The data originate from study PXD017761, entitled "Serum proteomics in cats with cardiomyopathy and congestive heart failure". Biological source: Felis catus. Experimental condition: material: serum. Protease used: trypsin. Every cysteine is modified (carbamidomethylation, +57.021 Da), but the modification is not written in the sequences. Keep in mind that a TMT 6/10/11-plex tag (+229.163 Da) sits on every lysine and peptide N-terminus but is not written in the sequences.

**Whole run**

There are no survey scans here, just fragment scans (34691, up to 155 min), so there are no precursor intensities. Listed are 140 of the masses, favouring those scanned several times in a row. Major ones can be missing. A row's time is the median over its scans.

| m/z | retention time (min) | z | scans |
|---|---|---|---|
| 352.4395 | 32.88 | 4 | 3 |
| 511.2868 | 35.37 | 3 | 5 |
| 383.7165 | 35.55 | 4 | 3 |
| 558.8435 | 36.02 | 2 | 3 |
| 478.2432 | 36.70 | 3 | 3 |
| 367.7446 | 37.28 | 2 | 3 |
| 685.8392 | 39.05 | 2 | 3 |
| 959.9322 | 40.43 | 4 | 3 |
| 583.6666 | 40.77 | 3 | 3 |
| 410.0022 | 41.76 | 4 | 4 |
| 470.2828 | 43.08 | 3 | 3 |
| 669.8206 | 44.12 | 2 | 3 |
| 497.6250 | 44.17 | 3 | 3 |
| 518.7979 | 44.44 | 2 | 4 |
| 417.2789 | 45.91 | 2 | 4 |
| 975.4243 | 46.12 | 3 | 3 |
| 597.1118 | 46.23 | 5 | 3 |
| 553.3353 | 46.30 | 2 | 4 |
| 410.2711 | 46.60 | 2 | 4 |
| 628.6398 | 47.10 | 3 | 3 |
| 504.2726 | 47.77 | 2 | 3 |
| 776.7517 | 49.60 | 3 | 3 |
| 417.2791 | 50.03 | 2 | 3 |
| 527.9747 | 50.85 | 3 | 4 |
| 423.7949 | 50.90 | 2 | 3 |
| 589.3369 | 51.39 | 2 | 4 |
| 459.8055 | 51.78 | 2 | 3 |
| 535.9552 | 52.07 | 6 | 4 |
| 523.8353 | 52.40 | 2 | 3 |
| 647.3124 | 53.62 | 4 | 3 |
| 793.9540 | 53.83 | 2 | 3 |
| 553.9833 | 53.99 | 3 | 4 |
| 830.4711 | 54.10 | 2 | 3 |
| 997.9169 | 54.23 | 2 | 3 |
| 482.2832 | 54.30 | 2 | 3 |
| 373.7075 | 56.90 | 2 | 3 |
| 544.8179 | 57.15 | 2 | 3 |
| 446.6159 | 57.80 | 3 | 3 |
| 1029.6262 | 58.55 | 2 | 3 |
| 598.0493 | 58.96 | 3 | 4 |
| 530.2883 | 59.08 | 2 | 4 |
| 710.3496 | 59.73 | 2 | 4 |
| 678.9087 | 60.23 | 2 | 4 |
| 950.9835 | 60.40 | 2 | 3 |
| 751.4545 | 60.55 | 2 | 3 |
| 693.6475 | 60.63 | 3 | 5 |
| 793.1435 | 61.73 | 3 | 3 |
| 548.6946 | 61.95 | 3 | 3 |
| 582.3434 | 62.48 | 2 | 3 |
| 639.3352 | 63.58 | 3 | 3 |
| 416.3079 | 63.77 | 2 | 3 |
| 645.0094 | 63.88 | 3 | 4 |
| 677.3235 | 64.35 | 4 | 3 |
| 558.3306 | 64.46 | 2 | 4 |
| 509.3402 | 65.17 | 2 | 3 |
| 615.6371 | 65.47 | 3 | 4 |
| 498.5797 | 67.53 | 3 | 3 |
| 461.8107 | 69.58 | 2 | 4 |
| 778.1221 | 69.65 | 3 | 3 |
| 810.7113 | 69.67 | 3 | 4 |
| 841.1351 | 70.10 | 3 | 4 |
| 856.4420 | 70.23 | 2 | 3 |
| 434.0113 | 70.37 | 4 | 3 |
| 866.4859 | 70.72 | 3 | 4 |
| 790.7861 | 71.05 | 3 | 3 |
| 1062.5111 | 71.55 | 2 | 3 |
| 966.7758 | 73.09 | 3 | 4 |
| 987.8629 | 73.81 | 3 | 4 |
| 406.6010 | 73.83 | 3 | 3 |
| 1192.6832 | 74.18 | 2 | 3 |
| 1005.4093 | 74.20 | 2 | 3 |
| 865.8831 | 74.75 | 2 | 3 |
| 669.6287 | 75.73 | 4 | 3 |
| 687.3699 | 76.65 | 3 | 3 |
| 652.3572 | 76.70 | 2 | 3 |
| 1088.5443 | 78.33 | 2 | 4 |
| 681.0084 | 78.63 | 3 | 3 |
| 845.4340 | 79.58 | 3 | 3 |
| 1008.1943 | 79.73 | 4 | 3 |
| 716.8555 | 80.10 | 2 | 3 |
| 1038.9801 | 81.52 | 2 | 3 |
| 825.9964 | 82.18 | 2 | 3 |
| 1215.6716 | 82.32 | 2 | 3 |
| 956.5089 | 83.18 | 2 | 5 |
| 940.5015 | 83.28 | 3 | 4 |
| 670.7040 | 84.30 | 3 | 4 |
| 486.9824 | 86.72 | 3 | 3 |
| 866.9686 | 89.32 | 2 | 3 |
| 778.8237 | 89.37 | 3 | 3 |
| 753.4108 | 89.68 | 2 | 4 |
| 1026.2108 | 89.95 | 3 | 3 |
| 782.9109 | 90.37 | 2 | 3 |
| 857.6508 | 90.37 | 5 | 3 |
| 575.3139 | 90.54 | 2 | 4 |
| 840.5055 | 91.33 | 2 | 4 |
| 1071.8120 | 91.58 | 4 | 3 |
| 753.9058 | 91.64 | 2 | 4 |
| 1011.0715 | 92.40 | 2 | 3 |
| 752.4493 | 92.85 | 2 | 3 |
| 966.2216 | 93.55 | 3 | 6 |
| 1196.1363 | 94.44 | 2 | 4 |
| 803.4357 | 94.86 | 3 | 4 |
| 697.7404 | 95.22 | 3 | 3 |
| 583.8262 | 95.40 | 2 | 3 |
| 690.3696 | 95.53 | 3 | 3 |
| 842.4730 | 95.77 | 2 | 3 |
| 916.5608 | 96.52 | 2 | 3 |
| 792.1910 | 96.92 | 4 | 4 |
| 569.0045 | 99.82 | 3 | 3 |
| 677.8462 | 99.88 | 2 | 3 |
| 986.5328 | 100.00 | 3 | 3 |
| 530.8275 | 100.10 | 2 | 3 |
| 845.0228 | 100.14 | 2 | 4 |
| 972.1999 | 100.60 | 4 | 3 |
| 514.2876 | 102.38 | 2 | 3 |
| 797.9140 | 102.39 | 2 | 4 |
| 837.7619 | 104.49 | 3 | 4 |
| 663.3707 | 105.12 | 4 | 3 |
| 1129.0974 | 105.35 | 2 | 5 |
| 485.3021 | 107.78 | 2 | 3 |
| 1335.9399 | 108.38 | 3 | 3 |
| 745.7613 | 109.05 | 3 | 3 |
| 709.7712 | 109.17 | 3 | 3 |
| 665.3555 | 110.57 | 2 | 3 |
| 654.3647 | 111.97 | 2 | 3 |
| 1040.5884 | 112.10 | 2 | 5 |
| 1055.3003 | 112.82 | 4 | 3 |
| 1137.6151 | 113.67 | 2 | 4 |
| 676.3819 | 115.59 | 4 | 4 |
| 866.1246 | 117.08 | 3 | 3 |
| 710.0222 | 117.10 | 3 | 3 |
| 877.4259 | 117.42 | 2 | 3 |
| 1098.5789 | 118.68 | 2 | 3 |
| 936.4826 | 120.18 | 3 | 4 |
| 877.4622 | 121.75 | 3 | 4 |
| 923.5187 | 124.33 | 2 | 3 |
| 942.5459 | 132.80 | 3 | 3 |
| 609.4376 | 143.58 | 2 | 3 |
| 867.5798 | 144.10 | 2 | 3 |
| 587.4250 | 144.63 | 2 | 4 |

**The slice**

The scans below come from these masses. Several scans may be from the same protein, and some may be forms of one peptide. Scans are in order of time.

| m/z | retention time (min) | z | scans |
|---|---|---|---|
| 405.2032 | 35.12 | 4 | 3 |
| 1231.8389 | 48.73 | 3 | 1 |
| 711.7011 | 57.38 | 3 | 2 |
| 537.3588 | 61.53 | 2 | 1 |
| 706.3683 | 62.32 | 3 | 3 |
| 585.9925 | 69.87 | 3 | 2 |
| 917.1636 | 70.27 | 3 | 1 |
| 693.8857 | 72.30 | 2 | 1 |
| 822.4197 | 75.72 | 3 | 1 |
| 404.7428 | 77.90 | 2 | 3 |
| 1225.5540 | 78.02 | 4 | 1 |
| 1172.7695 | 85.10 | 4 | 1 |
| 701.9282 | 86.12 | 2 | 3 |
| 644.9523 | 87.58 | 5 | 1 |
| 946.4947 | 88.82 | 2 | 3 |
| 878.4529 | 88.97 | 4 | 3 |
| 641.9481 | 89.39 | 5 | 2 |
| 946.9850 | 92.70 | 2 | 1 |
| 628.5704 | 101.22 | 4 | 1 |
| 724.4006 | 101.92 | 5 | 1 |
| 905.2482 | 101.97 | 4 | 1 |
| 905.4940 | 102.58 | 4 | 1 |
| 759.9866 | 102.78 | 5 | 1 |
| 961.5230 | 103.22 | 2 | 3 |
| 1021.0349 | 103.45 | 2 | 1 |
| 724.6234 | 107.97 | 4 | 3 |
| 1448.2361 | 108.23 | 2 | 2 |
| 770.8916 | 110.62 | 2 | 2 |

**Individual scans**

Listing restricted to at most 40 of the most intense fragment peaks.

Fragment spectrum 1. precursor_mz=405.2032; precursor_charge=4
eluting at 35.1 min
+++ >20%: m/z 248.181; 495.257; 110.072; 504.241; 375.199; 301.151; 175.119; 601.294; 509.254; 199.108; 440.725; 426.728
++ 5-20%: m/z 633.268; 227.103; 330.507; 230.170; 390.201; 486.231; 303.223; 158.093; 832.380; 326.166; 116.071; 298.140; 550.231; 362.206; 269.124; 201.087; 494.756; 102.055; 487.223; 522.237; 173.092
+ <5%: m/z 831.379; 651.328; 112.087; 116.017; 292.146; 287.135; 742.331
Peaks accounted for: -
Leading candidate: no reliable match

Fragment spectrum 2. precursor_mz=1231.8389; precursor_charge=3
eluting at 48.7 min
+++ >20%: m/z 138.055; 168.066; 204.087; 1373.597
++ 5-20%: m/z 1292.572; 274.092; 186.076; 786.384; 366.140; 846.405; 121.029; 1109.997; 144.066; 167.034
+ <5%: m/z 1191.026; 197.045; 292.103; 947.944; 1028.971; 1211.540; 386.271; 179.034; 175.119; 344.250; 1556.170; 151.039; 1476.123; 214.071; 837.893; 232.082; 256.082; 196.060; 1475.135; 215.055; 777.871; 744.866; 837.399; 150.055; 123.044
Peaks accounted for: 175.119 y1+ +R | 386.271 b1+ +R | 138.055 oxonium HexNAc fragment | 144.066 oxonium HexNAc fragment | 168.066 oxonium HexNAc-2H2O | 186.076 oxonium HexNAc-H2O | 204.087 oxonium HexNAc | 274.092 oxonium NeuAc-H2O | 292.103 oxonium NeuAc | 366.140 oxonium HexHexNAc | 744.866 Y0++ | 846.405 Y1++ | 947.944 Y2++ | 1028.971 Y3++ | 1109.997 Y4++ | 1191.026 Y5++
Leading candidate: RPGN[Glycan:HexNAc4Hex5NeuAc2]YSCSYR, 90%
Protein: Ig-like domain-containing protein (A1BG, A0ABI8APP3)

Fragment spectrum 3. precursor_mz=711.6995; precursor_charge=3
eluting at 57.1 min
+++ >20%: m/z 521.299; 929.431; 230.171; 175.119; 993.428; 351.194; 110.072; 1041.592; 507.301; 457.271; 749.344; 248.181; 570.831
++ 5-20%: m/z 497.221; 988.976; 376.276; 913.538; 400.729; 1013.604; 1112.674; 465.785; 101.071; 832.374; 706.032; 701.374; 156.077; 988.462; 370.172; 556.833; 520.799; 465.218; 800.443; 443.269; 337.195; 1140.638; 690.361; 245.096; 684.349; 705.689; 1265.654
Peaks accounted for: 175.119 y1+ +R | 749.344 y7+ | 993.428 y9+ +PM[Oxidation] | 497.221 y9++ | 701.374 b4+ | 351.194 b4++ | 800.443 b5+ +V | 400.729 b5++ | 913.538 b6+ +L | 457.271 b6++ | 1041.592 b7+ +Q | 521.299 b7++ | 570.831 b8++ +V | 370.172 y3-NH3+ | 929.431 y9-CH4SO+ | 465.218 y9-CH4SO++ | 684.349 b4-NH3+ | 705.689 parent-H2O+++ | 706.032 parent-NH3+++ | 245.096 internal PM[Oxidation] | 101.071 Imm-Q | 230.171 tag ion
Leading candidate: RGEEVLQVPM[Oxidation]SSTSPDR, 90%
Protein: Ig-like domain-containing protein (A1BG, A0ABI8APP3)

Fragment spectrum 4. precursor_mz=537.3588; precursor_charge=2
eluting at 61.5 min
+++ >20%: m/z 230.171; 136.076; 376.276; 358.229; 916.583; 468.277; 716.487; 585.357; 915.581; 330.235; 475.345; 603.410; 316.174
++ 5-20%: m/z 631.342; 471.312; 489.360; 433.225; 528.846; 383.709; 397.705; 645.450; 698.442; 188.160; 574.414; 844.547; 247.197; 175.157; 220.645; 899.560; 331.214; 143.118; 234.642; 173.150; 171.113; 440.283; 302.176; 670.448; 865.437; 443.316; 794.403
Peaks accounted for: 376.276 y1+ +K | 489.360 y2+ +L | 603.410 y4+ +GG | 716.487 y5+ +L | 358.229 b2+ +GA | 471.312 b3+ +L | 585.357 b5+ +GG | 698.442 b6+ +L | 330.235 a2+ | 443.316 a3+ | 670.448 a6+ | 528.846 parent-NH3++ | 230.171 tag ion
Leading candidate: GALGGLK, 40% or GLAGGLK, 35%

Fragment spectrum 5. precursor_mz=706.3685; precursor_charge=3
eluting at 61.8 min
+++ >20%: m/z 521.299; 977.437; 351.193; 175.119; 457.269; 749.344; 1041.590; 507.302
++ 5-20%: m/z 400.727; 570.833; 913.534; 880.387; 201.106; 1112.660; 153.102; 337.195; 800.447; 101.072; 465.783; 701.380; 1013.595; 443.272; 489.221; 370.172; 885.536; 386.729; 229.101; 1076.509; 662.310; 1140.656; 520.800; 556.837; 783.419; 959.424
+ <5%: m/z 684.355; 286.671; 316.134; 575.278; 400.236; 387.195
Compared with scan 3, the neutral mass is about 15.99 Da lighter. Recurring here: scan 3's b5++, b6+, b6++, b7+, b7++, b8++, y1+ and y7+. Moved by the same mass, divided by the ion's charge: that scan's y9+ to 977.437, y9++ to 489.221.
Peaks accounted for: 175.119 y1+ +R | 387.195 y3+ +PD | 575.278 y5+ +TS | 662.310 y6+ +S | 749.344 y7+ +S | 880.387 y8+ +M | 977.437 y9+ +P | 489.221 y9++ | 1076.509 y10+ +V | 286.671 b3++ +RGE | 701.380 b4+ +E | 351.193 b4++ | 800.447 b5+ +V | 400.727 b5++ | 913.534 b6+ +L | 457.269 b6++ | 1041.590 b7+ +Q | 521.299 b7++ | 1140.656 b8+ +V | 570.833 b8++ | 370.172 y3-NH3+ | 959.424 y9-H2O+ | 684.355 b4-NH3+ | 783.419 b5-NH3+ | 885.536 a6+ | 1013.595 a7+ | 1112.660 a8+ | 201.106 internal PM-CO | 229.101 internal PM | 316.134 internal PMS | 101.072 Imm-Q
Leading candidate: RGEEVLQVPMSSTSPDR, 99%
Protein: Ig-like domain-containing protein (A1BG, A0ABI8APP3)

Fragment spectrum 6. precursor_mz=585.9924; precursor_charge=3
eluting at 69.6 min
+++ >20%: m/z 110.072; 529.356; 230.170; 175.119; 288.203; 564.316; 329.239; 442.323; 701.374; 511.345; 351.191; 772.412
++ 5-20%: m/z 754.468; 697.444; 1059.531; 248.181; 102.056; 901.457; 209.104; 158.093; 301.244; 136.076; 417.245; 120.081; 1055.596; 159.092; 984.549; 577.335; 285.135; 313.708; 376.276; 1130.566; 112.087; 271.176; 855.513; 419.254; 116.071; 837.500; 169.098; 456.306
Peaks accounted for: 175.119 y1+ +R | 288.203 y2+ +L | 417.245 y3+ +E | 564.316 y4+ +F | 701.374 y5+ +H | 351.191 y5++ | 772.412 y6+ +A | 901.457 y7+ +E | 1059.531 y9+ +GT | 1130.566 y10+ +A | 329.239 b1+ +V | 442.323 b2+ +L | 529.356 b3+ +S | 697.444 b5+ +PA | 754.468 b6+ +G | 855.513 b7+ +T | 984.549 b8+ +E | 1055.596 b9+ +A | 158.093 y1-NH3+ | 271.176 y2-NH3+ | 511.345 b3-H2O+ | 837.500 b7-H2O+ | 301.244 a1+ | 169.098 internal PA | 209.104 internal AH | 285.135 internal HF | 102.056 Imm-E | 110.072 Imm-H | 112.087 Imm-R-NH3 | 120.081 Imm-F | 230.170 tag ion
Leading candidate: VLSPAGTEAHFELR, 99%
Protein: Ig-like domain-containing protein (A1BG, A0ABI8APP3)

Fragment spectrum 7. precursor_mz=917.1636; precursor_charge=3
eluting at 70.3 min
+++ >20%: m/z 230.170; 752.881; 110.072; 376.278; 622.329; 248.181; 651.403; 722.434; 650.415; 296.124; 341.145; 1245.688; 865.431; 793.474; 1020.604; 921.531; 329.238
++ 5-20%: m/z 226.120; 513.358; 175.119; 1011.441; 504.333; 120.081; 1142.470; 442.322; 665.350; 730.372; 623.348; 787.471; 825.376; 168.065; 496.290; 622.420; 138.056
Peaks accounted for: 376.278 y1+ +K | 504.333 y2+ +Q | 651.403 y3+ +F | 722.434 y4+ +A | 793.474 y5+ +A | 921.531 y6+ +Q | 1020.604 y7+ +V | 329.238 b1+ +V | 442.322 b2+ +L | 513.358 b3+ +A | 650.415 b4+ +H | 787.471 b5+ +H | 496.290 b7++ +FG | 622.329 b9++ +HD | 752.881 b11++ +FN | 865.431 b13++ +PQ | 622.420 a4+ | 226.120 internal PQ | 110.072 Imm-H | 120.081 Imm-F | 230.170 tag ion
Leading candidate: VLAHHFGHDFNPQVQAAFQK, 99%
Protein: Hemoglobin subunit beta-A/B (HBB, P07412) (or a close relative)

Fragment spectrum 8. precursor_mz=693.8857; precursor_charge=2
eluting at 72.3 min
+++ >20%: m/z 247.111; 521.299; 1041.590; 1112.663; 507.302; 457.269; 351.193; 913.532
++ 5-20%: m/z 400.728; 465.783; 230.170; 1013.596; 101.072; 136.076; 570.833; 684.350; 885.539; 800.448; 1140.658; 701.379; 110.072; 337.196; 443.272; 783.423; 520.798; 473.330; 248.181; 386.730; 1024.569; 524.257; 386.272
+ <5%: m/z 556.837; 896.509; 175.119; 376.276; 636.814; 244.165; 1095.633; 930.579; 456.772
Compared with scan 5, this peptide measures about 730.33 Da lighter. The peaks in common include that scan's b5+, b5++, b6+, b6++, b7+, b7++, b8+ and b8++. Shifted by that mass: scan 5's y9+ to 247.111 (y2+ here).
Peaks accounted for: 247.111 y2+ +PM | 386.272 b1+ +R | 701.379 b4+ +GEE | 800.448 b5+ +V | 400.728 b5++ | 913.532 b6+ +L | 457.269 b6++ | 1041.590 b7+ +Q | 521.299 b7++ | 1140.658 b8+ +V | 570.833 b8++ | 684.350 b4-NH3+ | 783.423 b5-NH3+ | 896.509 b6-NH3+ | 1024.569 b7-NH3+ | 885.539 a6+ | 1013.596 a7+ | 1112.663 a8+ | 101.072 Imm-Q | 230.170 tag ion
Leading candidate: RGEEVLQVPM, 99%
Protein: Ig-like domain-containing protein (A1BG, A0ABI8APP3)

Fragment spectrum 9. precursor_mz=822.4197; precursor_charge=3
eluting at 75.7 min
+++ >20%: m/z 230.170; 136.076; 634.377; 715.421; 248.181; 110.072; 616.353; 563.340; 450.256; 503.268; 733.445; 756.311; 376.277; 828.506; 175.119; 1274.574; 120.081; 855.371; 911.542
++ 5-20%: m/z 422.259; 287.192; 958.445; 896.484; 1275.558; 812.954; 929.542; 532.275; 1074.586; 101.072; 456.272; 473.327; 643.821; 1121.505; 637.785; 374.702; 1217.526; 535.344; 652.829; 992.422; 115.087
Peaks accounted for: 175.119 y1+ +R | 756.311 y6+ | 855.371 y7+ +V | 1274.574 y11+ | 637.785 y11++ | 503.268 b3+ +SAD | 616.353 b4+ +L | 715.421 b5+ +V | 828.506 b6+ +L | 911.542 b7-H2O+ | 101.072 Imm-Q | 110.072 Imm-H | 136.076 Imm-Y | 230.170 tag ion
Leading candidate: SADLVLTYVGPQHVGNYSCR, 99%
Protein: Ig-like domain-containing protein (A1BG, A0ABI8APP3)

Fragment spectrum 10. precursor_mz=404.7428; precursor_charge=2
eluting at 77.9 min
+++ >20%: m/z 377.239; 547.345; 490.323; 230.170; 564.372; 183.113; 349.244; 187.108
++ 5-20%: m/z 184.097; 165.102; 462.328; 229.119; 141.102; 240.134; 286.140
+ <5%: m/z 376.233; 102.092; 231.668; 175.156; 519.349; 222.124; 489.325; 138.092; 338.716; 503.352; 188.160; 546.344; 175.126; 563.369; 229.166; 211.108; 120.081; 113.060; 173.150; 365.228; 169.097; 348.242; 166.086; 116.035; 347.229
Peaks accounted for: -
Leading candidate: unknown

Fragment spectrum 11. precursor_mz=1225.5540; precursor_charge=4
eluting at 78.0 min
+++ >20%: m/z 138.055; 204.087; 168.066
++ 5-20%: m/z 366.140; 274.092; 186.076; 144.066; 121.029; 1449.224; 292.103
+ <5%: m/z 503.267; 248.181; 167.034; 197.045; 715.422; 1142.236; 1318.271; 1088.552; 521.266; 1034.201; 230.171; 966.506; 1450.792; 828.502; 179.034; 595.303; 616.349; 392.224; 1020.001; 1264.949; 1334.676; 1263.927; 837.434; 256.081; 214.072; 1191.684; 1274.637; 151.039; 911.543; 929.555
Peaks accounted for: -
Leading candidate: no peptide assigned

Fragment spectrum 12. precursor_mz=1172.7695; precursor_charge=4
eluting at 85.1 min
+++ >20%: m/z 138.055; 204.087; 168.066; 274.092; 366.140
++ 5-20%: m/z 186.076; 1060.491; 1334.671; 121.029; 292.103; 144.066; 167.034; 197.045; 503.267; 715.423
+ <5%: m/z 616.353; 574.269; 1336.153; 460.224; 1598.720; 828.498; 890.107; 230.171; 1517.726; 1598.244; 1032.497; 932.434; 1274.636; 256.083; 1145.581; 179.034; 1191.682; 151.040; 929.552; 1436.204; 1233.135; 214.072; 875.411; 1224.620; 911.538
Peaks accounted for: 503.267 b3+ +SAD | 616.353 b4+ +L | 715.423 b5+ +V | 828.498 b6+ +L | 929.552 b7+ +T | 1191.682 b9+ +YV | 911.538 b7-H2O+ | 138.055 oxonium HexNAc fragment | 144.066 oxonium HexNAc fragment | 168.066 oxonium HexNAc-2H2O | 186.076 oxonium HexNAc-H2O | 204.087 oxonium HexNAc | 366.140 oxonium HexHexNAc | 890.107 Y1+++ | 1233.135 Y0++ | 1334.671 Y1++ | 1436.204 Y2++ | 1598.244 Y4++ | 230.171 tag ion
Leading candidate: SADLVLTYVGPQHVGNYSCR carrying about 2223 Da of N-glycan of unsettled composition, 90%
Protein: Ig-like domain-containing protein (A1BG, A0ABI8APP3)

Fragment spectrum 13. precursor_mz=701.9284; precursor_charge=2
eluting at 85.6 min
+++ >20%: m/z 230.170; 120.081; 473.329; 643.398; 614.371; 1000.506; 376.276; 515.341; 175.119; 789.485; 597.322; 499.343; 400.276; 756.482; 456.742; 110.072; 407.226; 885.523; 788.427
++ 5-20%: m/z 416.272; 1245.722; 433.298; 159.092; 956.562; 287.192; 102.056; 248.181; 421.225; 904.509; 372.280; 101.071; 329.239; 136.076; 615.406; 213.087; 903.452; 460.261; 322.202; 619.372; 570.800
Peaks accounted for: 376.276 y1+ +K | 433.298 y2+ +G | 619.372 y3+ +W | 789.485 y5+ +GL | 904.509 y6+ +N[Deamidated] | 287.192 b1+ +G | 400.276 b2+ +L | 499.343 b3+ +V | 614.371 b4+ +N[Deamidated] | 416.272 y2-NH3+ | 372.280 a2+ | 159.092 Imm-W | 230.170 tag ion
Leading candidate: GLVN[Deamidated]GLWGK, 99%
Protein: Hemoglobin subunit beta-A/B (HBB, P07412) (or a close relative)

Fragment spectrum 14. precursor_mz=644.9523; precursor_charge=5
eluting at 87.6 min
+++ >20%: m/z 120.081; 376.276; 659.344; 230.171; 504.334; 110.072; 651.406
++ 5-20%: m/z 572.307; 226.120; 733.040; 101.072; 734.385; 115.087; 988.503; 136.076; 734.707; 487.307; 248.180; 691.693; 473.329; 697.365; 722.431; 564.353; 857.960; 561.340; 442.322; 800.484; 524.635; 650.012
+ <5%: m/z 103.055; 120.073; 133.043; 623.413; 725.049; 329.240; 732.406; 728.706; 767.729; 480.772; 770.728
Compared with scan 7, the neutral mass is about 471.26 Da heavier. Shared peaks include that scan's b1+, b2+, y1+, y2+, y3+ and y4+. Moved by the same mass, divided by the ion's charge: scan 7's b9++ to 857.960 (b13++ here), b11++ to 988.503 (b15++ here).
Peaks accounted for: 376.276 y1+ +K | 504.334 y2+ +Q | 651.406 y3+ +F | 722.431 y4+ +A | 329.240 b1+ +V | 442.322 b2+ +L | 800.484 b5+ +VCV | 561.340 b8++ +LAH | 857.960 b13++ | 572.307 b13+++ | 988.503 b15++ +FN | 659.344 b15+++ | 691.693 b16+++ +P | 734.385 b17+++ +Q | 487.307 y2-NH3+ | 226.120 internal PQ | 101.072 Imm-Q | 110.072 Imm-H | 120.081 Imm-F | 133.043 Imm-C(cam) | 230.171 tag ion
Leading candidate: VLVCVLAHHFGHDFNPQVQAAFQK, 99%
Protein: Hemoglobin subunit beta-A/B (HBB, P07412) (or a close relative)

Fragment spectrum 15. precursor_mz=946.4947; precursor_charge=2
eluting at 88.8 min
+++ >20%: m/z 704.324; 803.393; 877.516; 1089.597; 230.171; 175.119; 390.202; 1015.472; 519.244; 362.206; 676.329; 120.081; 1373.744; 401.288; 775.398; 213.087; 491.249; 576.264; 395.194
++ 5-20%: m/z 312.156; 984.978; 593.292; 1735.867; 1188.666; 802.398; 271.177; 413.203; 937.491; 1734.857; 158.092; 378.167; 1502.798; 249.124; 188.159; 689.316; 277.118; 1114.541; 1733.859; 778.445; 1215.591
Peaks accounted for: 175.119 y1+ +R | 401.288 y3+ +LL | 778.445 y6+ +TFE | 877.516 y7+ +V | 1089.597 y9+ +PD | 1188.666 y10+ +V | 1373.744 y12+ +GQ | 1502.798 y13+ +E | 390.202 b1+ +C | 519.244 b2+ +E | 576.264 b3+ +G | 704.324 b4+ +Q | 803.393 b5+ +V | 1015.472 b7+ +PD | 1114.541 b8+ +V | 1215.591 b9+ +T | 158.092 y1-NH3+ | 271.177 y2-NH3+ | 362.206 a1+ | 491.249 a2+ | 676.329 a4+ | 775.398 a5+ | 937.491 parent-H2O++ | 213.087 internal PD | 249.124 internal TF | 277.118 internal FE | 312.156 internal VPD | 378.167 internal TFE | 413.203 internal PDVT | 689.316 internal PDVTFE | 120.081 Imm-F | 230.171 tag ion
Leading candidate: CEGQVPDVTFELLR, 99%
Protein: Ig-like domain-containing protein (A1BG, A0ABI8APP3)

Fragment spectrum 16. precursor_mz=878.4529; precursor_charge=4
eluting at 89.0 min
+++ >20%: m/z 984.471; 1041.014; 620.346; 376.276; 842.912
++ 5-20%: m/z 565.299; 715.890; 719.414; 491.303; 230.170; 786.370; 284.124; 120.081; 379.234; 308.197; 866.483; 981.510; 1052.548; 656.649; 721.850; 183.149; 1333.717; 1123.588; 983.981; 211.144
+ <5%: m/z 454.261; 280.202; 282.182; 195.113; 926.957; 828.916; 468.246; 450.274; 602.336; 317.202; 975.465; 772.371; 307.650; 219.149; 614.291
Peaks accounted for: 376.276 y1+ +K | 491.303 y2+ +D | 620.346 y3+ +E | 719.414 y4+ +V | 866.483 y5+ +F | 981.510 y6+ +D | 1052.548 y7+ +A | 1123.588 y8+ +A | 1333.717 y10+ +PL | 715.890 y11++ +P | 317.202 b1+ +S | 454.261 b2+ +H | 614.291 b3+ +C | 307.650 b3++ | 721.850 b10++ | 786.370 b11++ +E | 842.912 b12++ +L | 926.957 b14++ +PA | 984.471 b15++ +D | 656.649 b15+++ | 1041.014 b16++ +L | 602.336 y3-H2O+ | 975.465 b15-H2O++ | 183.149 internal LP-CO | 195.113 internal PP | 211.144 internal LP | 282.182 internal LPA | 284.124 internal PAD | 308.197 internal LPP | 379.234 internal PPLA | 450.274 internal PPLAA | 468.246 internal PLAAD | 565.299 internal PPLAAD | 120.081 Imm-F | 230.170 tag ion
Leading candidate: SHCISEVERDELPADLPPLAADFVEDK, 75%

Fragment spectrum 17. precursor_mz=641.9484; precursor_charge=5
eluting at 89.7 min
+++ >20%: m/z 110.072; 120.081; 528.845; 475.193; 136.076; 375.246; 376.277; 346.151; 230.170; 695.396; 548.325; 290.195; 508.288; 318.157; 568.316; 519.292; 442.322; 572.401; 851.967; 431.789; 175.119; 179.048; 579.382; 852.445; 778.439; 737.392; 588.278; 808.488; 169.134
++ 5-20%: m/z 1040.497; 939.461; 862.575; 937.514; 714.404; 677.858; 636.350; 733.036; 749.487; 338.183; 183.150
Peaks accounted for: 175.119 y1+ +R | 338.183 y2+ +Y | 508.288 y4+ +GL | 636.350 y5+ +Q | 737.392 y6+ +T | 939.461 y8+ +SD | 1040.497 y9+ +T | 442.322 b2+ +LV | 579.382 b3+ +H | 290.195 b3++ | 749.487 b5+ +LG | 375.246 b5++ | 862.575 b6+ +L | 431.789 b6++ | 714.404 b11++ | 778.439 b12++ +Q | 519.292 b12+++ | 851.967 b13++ +F | 568.316 b13+++ | 110.072 Imm-H | 120.081 Imm-F | 136.076 Imm-Y | 230.170 tag ion
Leading candidate: LVHLGLPAMEHQFPLGPVTSDTQGLYR, 99%
Protein: Ig-like domain-containing protein (A1BG, A0ABI8APP3)

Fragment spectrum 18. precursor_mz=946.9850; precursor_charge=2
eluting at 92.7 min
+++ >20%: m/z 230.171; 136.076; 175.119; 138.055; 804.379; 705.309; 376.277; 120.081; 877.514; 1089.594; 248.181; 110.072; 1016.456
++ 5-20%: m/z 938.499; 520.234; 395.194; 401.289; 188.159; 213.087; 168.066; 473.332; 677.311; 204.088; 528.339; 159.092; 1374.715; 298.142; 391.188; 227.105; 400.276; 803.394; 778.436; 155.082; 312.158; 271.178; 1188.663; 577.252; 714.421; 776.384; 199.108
Peaks accounted for: 175.119 y1+ +R | 401.289 y3+ +LL | 877.514 y7+ | 1089.594 y9+ +PD | 1188.663 y10+ +V | 1374.715 y12+ +GQ[Deamidated] | 705.309 b4+ | 804.379 b5+ +V | 1016.456 b7+ +PD | 271.178 y2-NH3+ | 677.311 a4+ | 776.384 a5+ | 312.158 internal VPD | 120.081 Imm-F | 230.171 tag ion
Leading candidate: CEGQ[Deamidated]VPDVTFELLR, 35%
Protein: Ig-like domain-containing protein (A1BG, A0ABI8APP3), if the peptide is right

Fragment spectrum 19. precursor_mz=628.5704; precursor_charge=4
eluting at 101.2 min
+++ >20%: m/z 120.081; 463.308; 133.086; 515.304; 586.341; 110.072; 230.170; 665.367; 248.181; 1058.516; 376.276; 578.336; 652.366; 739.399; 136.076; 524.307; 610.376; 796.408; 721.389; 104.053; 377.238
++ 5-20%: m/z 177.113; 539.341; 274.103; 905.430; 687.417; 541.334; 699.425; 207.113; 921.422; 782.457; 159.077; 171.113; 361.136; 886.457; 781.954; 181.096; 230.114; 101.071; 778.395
Peaks accounted for: 376.276 y1+ +K | 463.308 y2+ +S | 578.336 y3+ +N[Deamidated] | 665.367 y4+ +S | 796.408 y5+ +M | 377.238 b1+ +F | 524.307 b2+ +F | 652.366 b3+ +Q | 739.399 b4+ +S | 1058.516 b7+ +FGD | 778.395 y5-H2O+ | 721.389 b4-H2O+ | 159.077 internal SA | 274.103 internal SAD | 361.136 internal SSAD | 101.071 Imm-Q | 104.053 Imm-M | 120.081 Imm-F | 230.170 tag ion
Leading candidate: FFQSFGDLSSADAIMSN[Deamidated]SK, 99%
Protein: a variant or close relative of Hemoglobin subunit beta-A/B (HBB, P07412)

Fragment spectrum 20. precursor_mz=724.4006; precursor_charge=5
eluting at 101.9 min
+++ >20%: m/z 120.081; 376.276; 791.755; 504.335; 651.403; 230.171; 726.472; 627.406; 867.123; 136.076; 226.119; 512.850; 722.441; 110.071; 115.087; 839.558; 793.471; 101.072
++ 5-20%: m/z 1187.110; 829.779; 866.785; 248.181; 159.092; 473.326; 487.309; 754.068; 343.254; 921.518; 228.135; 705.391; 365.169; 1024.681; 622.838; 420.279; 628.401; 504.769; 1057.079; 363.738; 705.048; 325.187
Against scan 14, the neutral mass is about 397.24 Da heavier. The peaks in common include that scan's y1+, y2+, y3+ and y4+. Shifted by that mass, divided by the ion's charge: that scan's b1+ to 726.472 (b5+ here), b2+ to 839.558 (b6+ here), b15+++ to 791.755 (b19+++ here), b17+++ to 866.785 (b21+++ here).
Peaks accounted for: 376.276 y1+ +K | 504.335 y2+ +Q | 651.403 y3+ +F | 722.441 y4+ +A | 793.471 y5+ +A | 343.254 b1+ +L | 627.406 b4+ +LGN | 726.472 b5+ +V | 839.558 b6+ +L | 791.755 b19+++ | 866.785 b21+++ +PQ | 487.309 y2-NH3+ | 226.119 internal PQ | 228.135 internal QV | 325.187 internal PQV | 101.072 Imm-Q | 110.071 Imm-H | 120.081 Imm-F | 230.171 tag ion | 867.123 b21+++ 13C
Leading candidate: LLGNVLVCVLAHHFGHDFNPQVQAAFQK, 90%
Protein: Hemoglobin subunit beta-A/B (HBB, P07412) (or a close relative)

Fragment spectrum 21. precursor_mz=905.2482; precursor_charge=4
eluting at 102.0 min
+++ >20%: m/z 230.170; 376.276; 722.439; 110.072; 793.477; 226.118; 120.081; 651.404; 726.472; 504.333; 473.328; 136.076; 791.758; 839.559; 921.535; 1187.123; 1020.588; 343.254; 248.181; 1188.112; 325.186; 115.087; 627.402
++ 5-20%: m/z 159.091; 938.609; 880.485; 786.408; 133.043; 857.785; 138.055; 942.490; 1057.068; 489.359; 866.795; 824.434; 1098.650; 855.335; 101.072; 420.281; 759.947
Same neutral mass as scan 20, in a different charge state and at about the same time. Recurring here: scan 20's b6+, b19+++, b21+++, y1+, y2+, y3+, y4+ and y5+.
Peaks accounted for: 376.276 y1+ +K | 504.333 y2+ +Q | 651.404 y3+ +F | 722.439 y4+ +A | 793.477 y5+ +A | 921.535 y6+ +Q | 1020.588 y7+ +V | 343.254 b1+ +L | 627.402 b4+ +LGN | 726.472 b5+ +V | 839.559 b6+ +L | 938.609 b7+ +V | 1098.650 b8+ +C | 759.947 b12++ | 1187.123 b19++ | 791.758 b19+++ | 866.795 b21+++ +PQ | 942.490 b23+++ +VQ | 226.118 internal PQ | 325.186 internal PQV | 101.072 Imm-Q | 110.072 Imm-H | 120.081 Imm-F | 133.043 Imm-C(cam) | 230.170 tag ion
Leading candidate: LLGNVLVCVLAHHFGHDFNPQVQAAFQK, 99%
Protein: Hemoglobin subunit beta-A/B (HBB, P07412) (or a close relative)

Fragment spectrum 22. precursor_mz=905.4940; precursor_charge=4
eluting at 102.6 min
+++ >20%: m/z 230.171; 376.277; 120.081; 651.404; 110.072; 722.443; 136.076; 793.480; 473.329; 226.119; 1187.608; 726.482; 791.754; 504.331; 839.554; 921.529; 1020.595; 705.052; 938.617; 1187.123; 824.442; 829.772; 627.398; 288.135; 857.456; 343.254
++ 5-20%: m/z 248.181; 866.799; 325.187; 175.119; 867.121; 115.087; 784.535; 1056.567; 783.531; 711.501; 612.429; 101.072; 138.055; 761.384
Peaks accounted for: 376.277 y1+ +K | 504.331 y2+ +Q | 651.404 y3+ +F | 722.443 y4+ +A | 793.480 y5+ +A | 921.529 y6+ +Q | 1020.595 y7+ +V | 343.254 b1+ +L | 627.398 b4+ +LGN | 726.482 b5+ +V | 839.554 b6+ +L | 938.617 b7+ +V | 1056.567 b17++ | 1187.123 b19++ +FN | 791.754 b19+++ | 866.799 b21+++ +PQ | 226.119 internal PQ | 325.187 internal PQV | 101.072 Imm-Q | 110.072 Imm-H | 120.081 Imm-F | 230.171 tag ion
Leading candidate: LLGNVLVCVLAHHFGHDFNPQVQAAFQK at M+1, 50% or LLGNVLVCVLAHHFGHDFN[Deamidated]PQVQAAFQK, 30% or LLGNVLVCVLAHHFGHDFNPQ[Deamidated]VQAAFQK, 10%
Protein: Hemoglobin subunit beta-A/B (HBB, P07412) (or a close relative)

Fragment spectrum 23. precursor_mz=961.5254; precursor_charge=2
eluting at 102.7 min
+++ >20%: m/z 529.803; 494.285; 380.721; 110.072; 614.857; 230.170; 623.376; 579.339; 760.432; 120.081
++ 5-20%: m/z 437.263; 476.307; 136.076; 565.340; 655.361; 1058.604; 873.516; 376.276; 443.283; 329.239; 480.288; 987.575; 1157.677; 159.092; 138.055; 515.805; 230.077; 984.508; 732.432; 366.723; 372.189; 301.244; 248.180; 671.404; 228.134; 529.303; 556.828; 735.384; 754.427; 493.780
Peaks accounted for: 329.239 b1+ +V | 476.307 b2+ +F | 623.376 b3+ +F | 760.432 b4+ +H | 873.516 b5+ +L | 987.575 b6+ +N | 1058.604 b7+ +A | 1157.677 b8+ +V | 579.339 b8++ | 614.857 b9++ +A | 671.404 b10++ +L | 301.244 a1+ | 228.134 internal GGL | 230.077 internal GDG | 110.072 Imm-H | 120.081 Imm-F | 136.076 Imm-Y | 230.170 tag ion
Leading candidate: VFFHLNAVALGDGGLY, 99%
Protein: Ig-like domain-containing protein (A1BG, A0ABI8APP3)

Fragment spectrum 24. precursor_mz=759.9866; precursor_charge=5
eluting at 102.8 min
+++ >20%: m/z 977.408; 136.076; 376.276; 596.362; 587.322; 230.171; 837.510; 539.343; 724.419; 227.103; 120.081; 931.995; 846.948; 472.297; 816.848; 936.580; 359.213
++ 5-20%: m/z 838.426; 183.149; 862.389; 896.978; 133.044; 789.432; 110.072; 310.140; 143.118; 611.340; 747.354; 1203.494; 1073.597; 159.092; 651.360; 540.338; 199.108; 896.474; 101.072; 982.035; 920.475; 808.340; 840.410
Peaks accounted for: -
Leading candidate: none found

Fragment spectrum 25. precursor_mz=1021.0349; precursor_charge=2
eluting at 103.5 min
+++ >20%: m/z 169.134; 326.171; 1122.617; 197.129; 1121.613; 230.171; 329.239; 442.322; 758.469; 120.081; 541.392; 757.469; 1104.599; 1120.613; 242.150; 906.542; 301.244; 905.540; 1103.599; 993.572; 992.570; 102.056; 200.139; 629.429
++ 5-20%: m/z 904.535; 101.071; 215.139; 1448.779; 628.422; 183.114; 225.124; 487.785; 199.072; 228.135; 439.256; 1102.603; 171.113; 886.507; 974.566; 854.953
Peaks accounted for: 329.239 b1+ +V | 442.322 b2+ +L | 541.392 b3+ +V | 628.422 b4+ +S | 757.469 b5+ +E | 904.535 b6+ +F | 1120.613 b8+ +SE | 1102.603 b8-H2O+ | 301.244 a1+ | 228.135 internal VAG | 326.171 internal EPV | 101.071 Imm-Q | 102.056 Imm-E | 120.081 Imm-F | 230.171 tag ion
Leading candidate: VLVSEFSEPVELQVAGS, carrying a sodium ion in place of a proton (+21.982 Da) at an undetermined site, 40%
Protein: Ig-like domain-containing protein (A1BG, A0ABI8APP3), if the peptide is right

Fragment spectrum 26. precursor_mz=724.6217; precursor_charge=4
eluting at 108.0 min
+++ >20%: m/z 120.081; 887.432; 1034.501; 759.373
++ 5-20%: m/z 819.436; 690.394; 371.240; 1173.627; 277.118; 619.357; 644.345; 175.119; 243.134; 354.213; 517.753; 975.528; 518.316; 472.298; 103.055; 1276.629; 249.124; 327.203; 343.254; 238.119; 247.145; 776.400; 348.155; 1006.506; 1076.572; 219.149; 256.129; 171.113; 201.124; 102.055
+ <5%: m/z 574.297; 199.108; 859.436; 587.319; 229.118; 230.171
Peaks accounted for: 175.119 y1+ +R | 371.240 y3+ +PV | 619.357 y5+ +TF | 690.394 y6+ +A | 819.436 y7+ +E | 975.528 y9+ +GV | 1076.572 y10+ +T | 1173.627 y11+ +P | 587.319 y11++ | 343.254 b1+ +L | 472.298 b2+ +E | 644.345 b4+ +GD | 759.373 b5+ +D | 887.432 b6+ +Q | 1034.501 b7+ +F | 1276.629 b9+ +LE | 354.213 y3-NH3+ | 859.436 a6+ | 1006.506 a7+ | 171.113 internal PT-CO | 199.108 internal PT | 201.124 internal EV-CO | 219.149 internal VF-CO | 229.118 internal EV | 238.119 internal PTG-H2O | 243.134 internal LE | 247.145 internal VF | 249.124 internal TF | 256.129 internal PTG | 277.118 internal FE | 348.155 internal FEA | 102.055 Imm-E | 120.081 Imm-F | 230.171 tag ion
Leading candidate: LEGDDQFLEVFEAPTGVEATFPVR, 99%
Protein: Ig-like domain-containing protein (A1BG, A0ABI8APP3)

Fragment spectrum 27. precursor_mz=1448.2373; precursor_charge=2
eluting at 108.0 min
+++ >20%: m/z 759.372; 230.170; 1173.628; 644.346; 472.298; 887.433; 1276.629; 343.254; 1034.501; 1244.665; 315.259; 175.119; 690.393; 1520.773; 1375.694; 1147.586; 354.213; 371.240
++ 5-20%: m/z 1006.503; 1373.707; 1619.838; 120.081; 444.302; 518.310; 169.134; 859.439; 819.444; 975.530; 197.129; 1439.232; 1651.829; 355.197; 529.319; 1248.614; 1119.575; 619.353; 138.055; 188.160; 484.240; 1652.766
Same neutral mass as scan 26, in a different charge state and at about the same time. Recurring here: that scan's b9+, y1+, y3+, y5+, y6+, y7+, y9+ and y11+.
Peaks accounted for: 175.119 y1+ +R | 371.240 y3+ +PV | 518.310 y4+ +F | 619.353 y5+ +T | 690.393 y6+ +A | 819.444 y7+ +E | 975.530 y9+ +GV | 1173.628 y11+ +PT | 1244.665 y12+ +A | 1373.707 y13+ +E | 1520.773 y14+ +F | 1619.838 y15+ +V | 343.254 b1+ +L | 472.298 b2+ +E | 529.319 b3+ +G | 644.346 b4+ +D | 759.372 b5+ +D | 887.433 b6+ +Q | 1034.501 b7+ +F | 1147.586 b8+ +L | 1276.629 b9+ +E | 1375.694 b10+ +V | 354.213 y3-NH3+ | 315.259 a1+ | 444.302 a2+ | 859.439 a6+ | 1006.503 a7+ | 1439.232 parent-H2O++ | 169.134 internal PV-CO | 197.129 internal PV | 355.197 internal PTGV | 484.240 internal PTGVE | 120.081 Imm-F | 230.170 tag ion
Leading candidate: LEGDDQFLEVFEAPTGVEATFPVR, 99%
Protein: Ig-like domain-containing protein (A1BG, A0ABI8APP3)

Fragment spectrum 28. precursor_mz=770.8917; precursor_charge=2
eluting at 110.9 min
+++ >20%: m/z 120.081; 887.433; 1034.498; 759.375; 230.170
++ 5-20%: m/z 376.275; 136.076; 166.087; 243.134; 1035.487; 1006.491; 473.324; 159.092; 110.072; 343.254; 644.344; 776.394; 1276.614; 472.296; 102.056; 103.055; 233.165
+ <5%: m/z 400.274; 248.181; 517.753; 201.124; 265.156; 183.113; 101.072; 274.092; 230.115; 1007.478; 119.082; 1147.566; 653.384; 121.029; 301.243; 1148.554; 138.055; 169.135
Against scan 26, this peptide measures about 1354.69 Da lighter. The peaks in common include that scan's b1+, b2+, b4+, b5+, b6+, b7+ and b9+.
Peaks accounted for: 166.087 y1+ +F | 265.156 y2+ +V | 343.254 b1+ +L | 472.296 b2+ +E | 644.344 b4+ +GD | 759.375 b5+ +D | 887.433 b6+ +Q | 1034.498 b7+ +F | 1147.566 b8+ +L | 1276.614 b9+ +E | 243.134 internal LE | 101.072 Imm-Q | 102.056 Imm-E | 120.081 Imm-F | 230.170 tag ion
Leading candidate: LEGDDQFLEVF, 99%
Protein: Ig-like domain-containing protein (A1BG, A0ABI8APP3)

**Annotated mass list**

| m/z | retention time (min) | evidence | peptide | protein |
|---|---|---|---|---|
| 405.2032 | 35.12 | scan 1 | not assigned | - |
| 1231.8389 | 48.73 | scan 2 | RPGN[Glycan:HexNAc4Hex5NeuAc2]YSCSYR | A1BG |
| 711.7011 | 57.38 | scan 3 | RGEEVLQVPM[Oxidation]SSTSPDR | A1BG |
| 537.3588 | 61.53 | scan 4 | GALGGLK (only a guess) | - |
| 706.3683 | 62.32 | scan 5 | RGEEVLQVPMSSTSPDR | A1BG |
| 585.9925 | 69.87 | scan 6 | VLSPAGTEAHFELR | A1BG |
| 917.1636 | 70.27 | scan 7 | VLAHHFGHDFNPQVQAAFQK | HBB (or a close relative) |
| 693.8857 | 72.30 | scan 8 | RGEEVLQVPM | A1BG |
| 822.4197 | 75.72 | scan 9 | SADLVLTYVGPQHVGNYSCR | A1BG |
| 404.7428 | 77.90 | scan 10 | not assigned | - |
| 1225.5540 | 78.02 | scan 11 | not assigned | - |
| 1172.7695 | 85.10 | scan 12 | SADLVLTYVGPQHVGNYSCR carrying about 2223 Da of N-glycan of unsettled composition | A1BG |
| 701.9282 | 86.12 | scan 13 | GLVN[Deamidated]GLWGK | HBB (or a close relative) |
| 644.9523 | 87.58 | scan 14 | VLVCVLAHHFGHDFNPQVQAAFQK | HBB (or a close relative) |
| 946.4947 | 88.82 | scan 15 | CEGQVPDVTFELLR | A1BG |
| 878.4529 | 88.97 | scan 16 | SHCISEVERDELPADLPPLAADFVEDK (uncertain) | - |
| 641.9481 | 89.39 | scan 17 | LVHLGLPAMEHQFPLGPVTSDTQGLYR | A1BG |
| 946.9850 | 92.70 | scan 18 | CEGQ[Deamidated]VPDVTFELLR (only a guess) | A1BG, if the peptide is right |
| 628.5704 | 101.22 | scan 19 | FFQSFGDLSSADAIMSN[Deamidated]SK | a variant or close relative of HBB |
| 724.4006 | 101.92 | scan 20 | LLGNVLVCVLAHHFGHDFNPQVQAAFQK | HBB (or a close relative) |
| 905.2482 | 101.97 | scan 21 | LLGNVLVCVLAHHFGHDFNPQVQAAFQK | HBB (or a close relative) |
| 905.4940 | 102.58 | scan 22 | LLGNVLVCVLAHHFGHDFNPQVQAAFQK at M+1 (modification uncertain) | HBB (or a close relative) |
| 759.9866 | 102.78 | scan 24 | not assigned | - |
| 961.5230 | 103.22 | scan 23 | VFFHLNAVALGDGGLY | A1BG |
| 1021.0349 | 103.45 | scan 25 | VLVSEFSEPVELQVAGS with a sodium ion in place of a proton (+21.982 Da) (unlocalised) (only a guess) | A1BG, if the peptide is right |
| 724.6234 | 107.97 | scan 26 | LEGDDQFLEVFEAPTGVEATFPVR | A1BG |
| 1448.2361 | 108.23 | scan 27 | LEGDDQFLEVFEAPTGVEATFPVR | A1BG |
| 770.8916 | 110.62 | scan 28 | LEGDDQFLEVF | A1BG |

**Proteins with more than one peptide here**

- Scans 2, 3, 5, 6, 8, 9, 12, 15, 17, 23, 26, 27 and 28: 10 peptides of Ig-like domain-containing protein (A1BG, A0ABI8APP3). These scans cover residues 69-95, 155-188, 249-281, 357-370, 431-444 and 460-479 of its 503 residues. Scans 18 and 25 may belong here too.
- Scans 7, 13, 14, 19, 20, 21 and 22: 5 peptides of Hemoglobin subunit beta-A/B (HBB, P07412) or of its close relatives.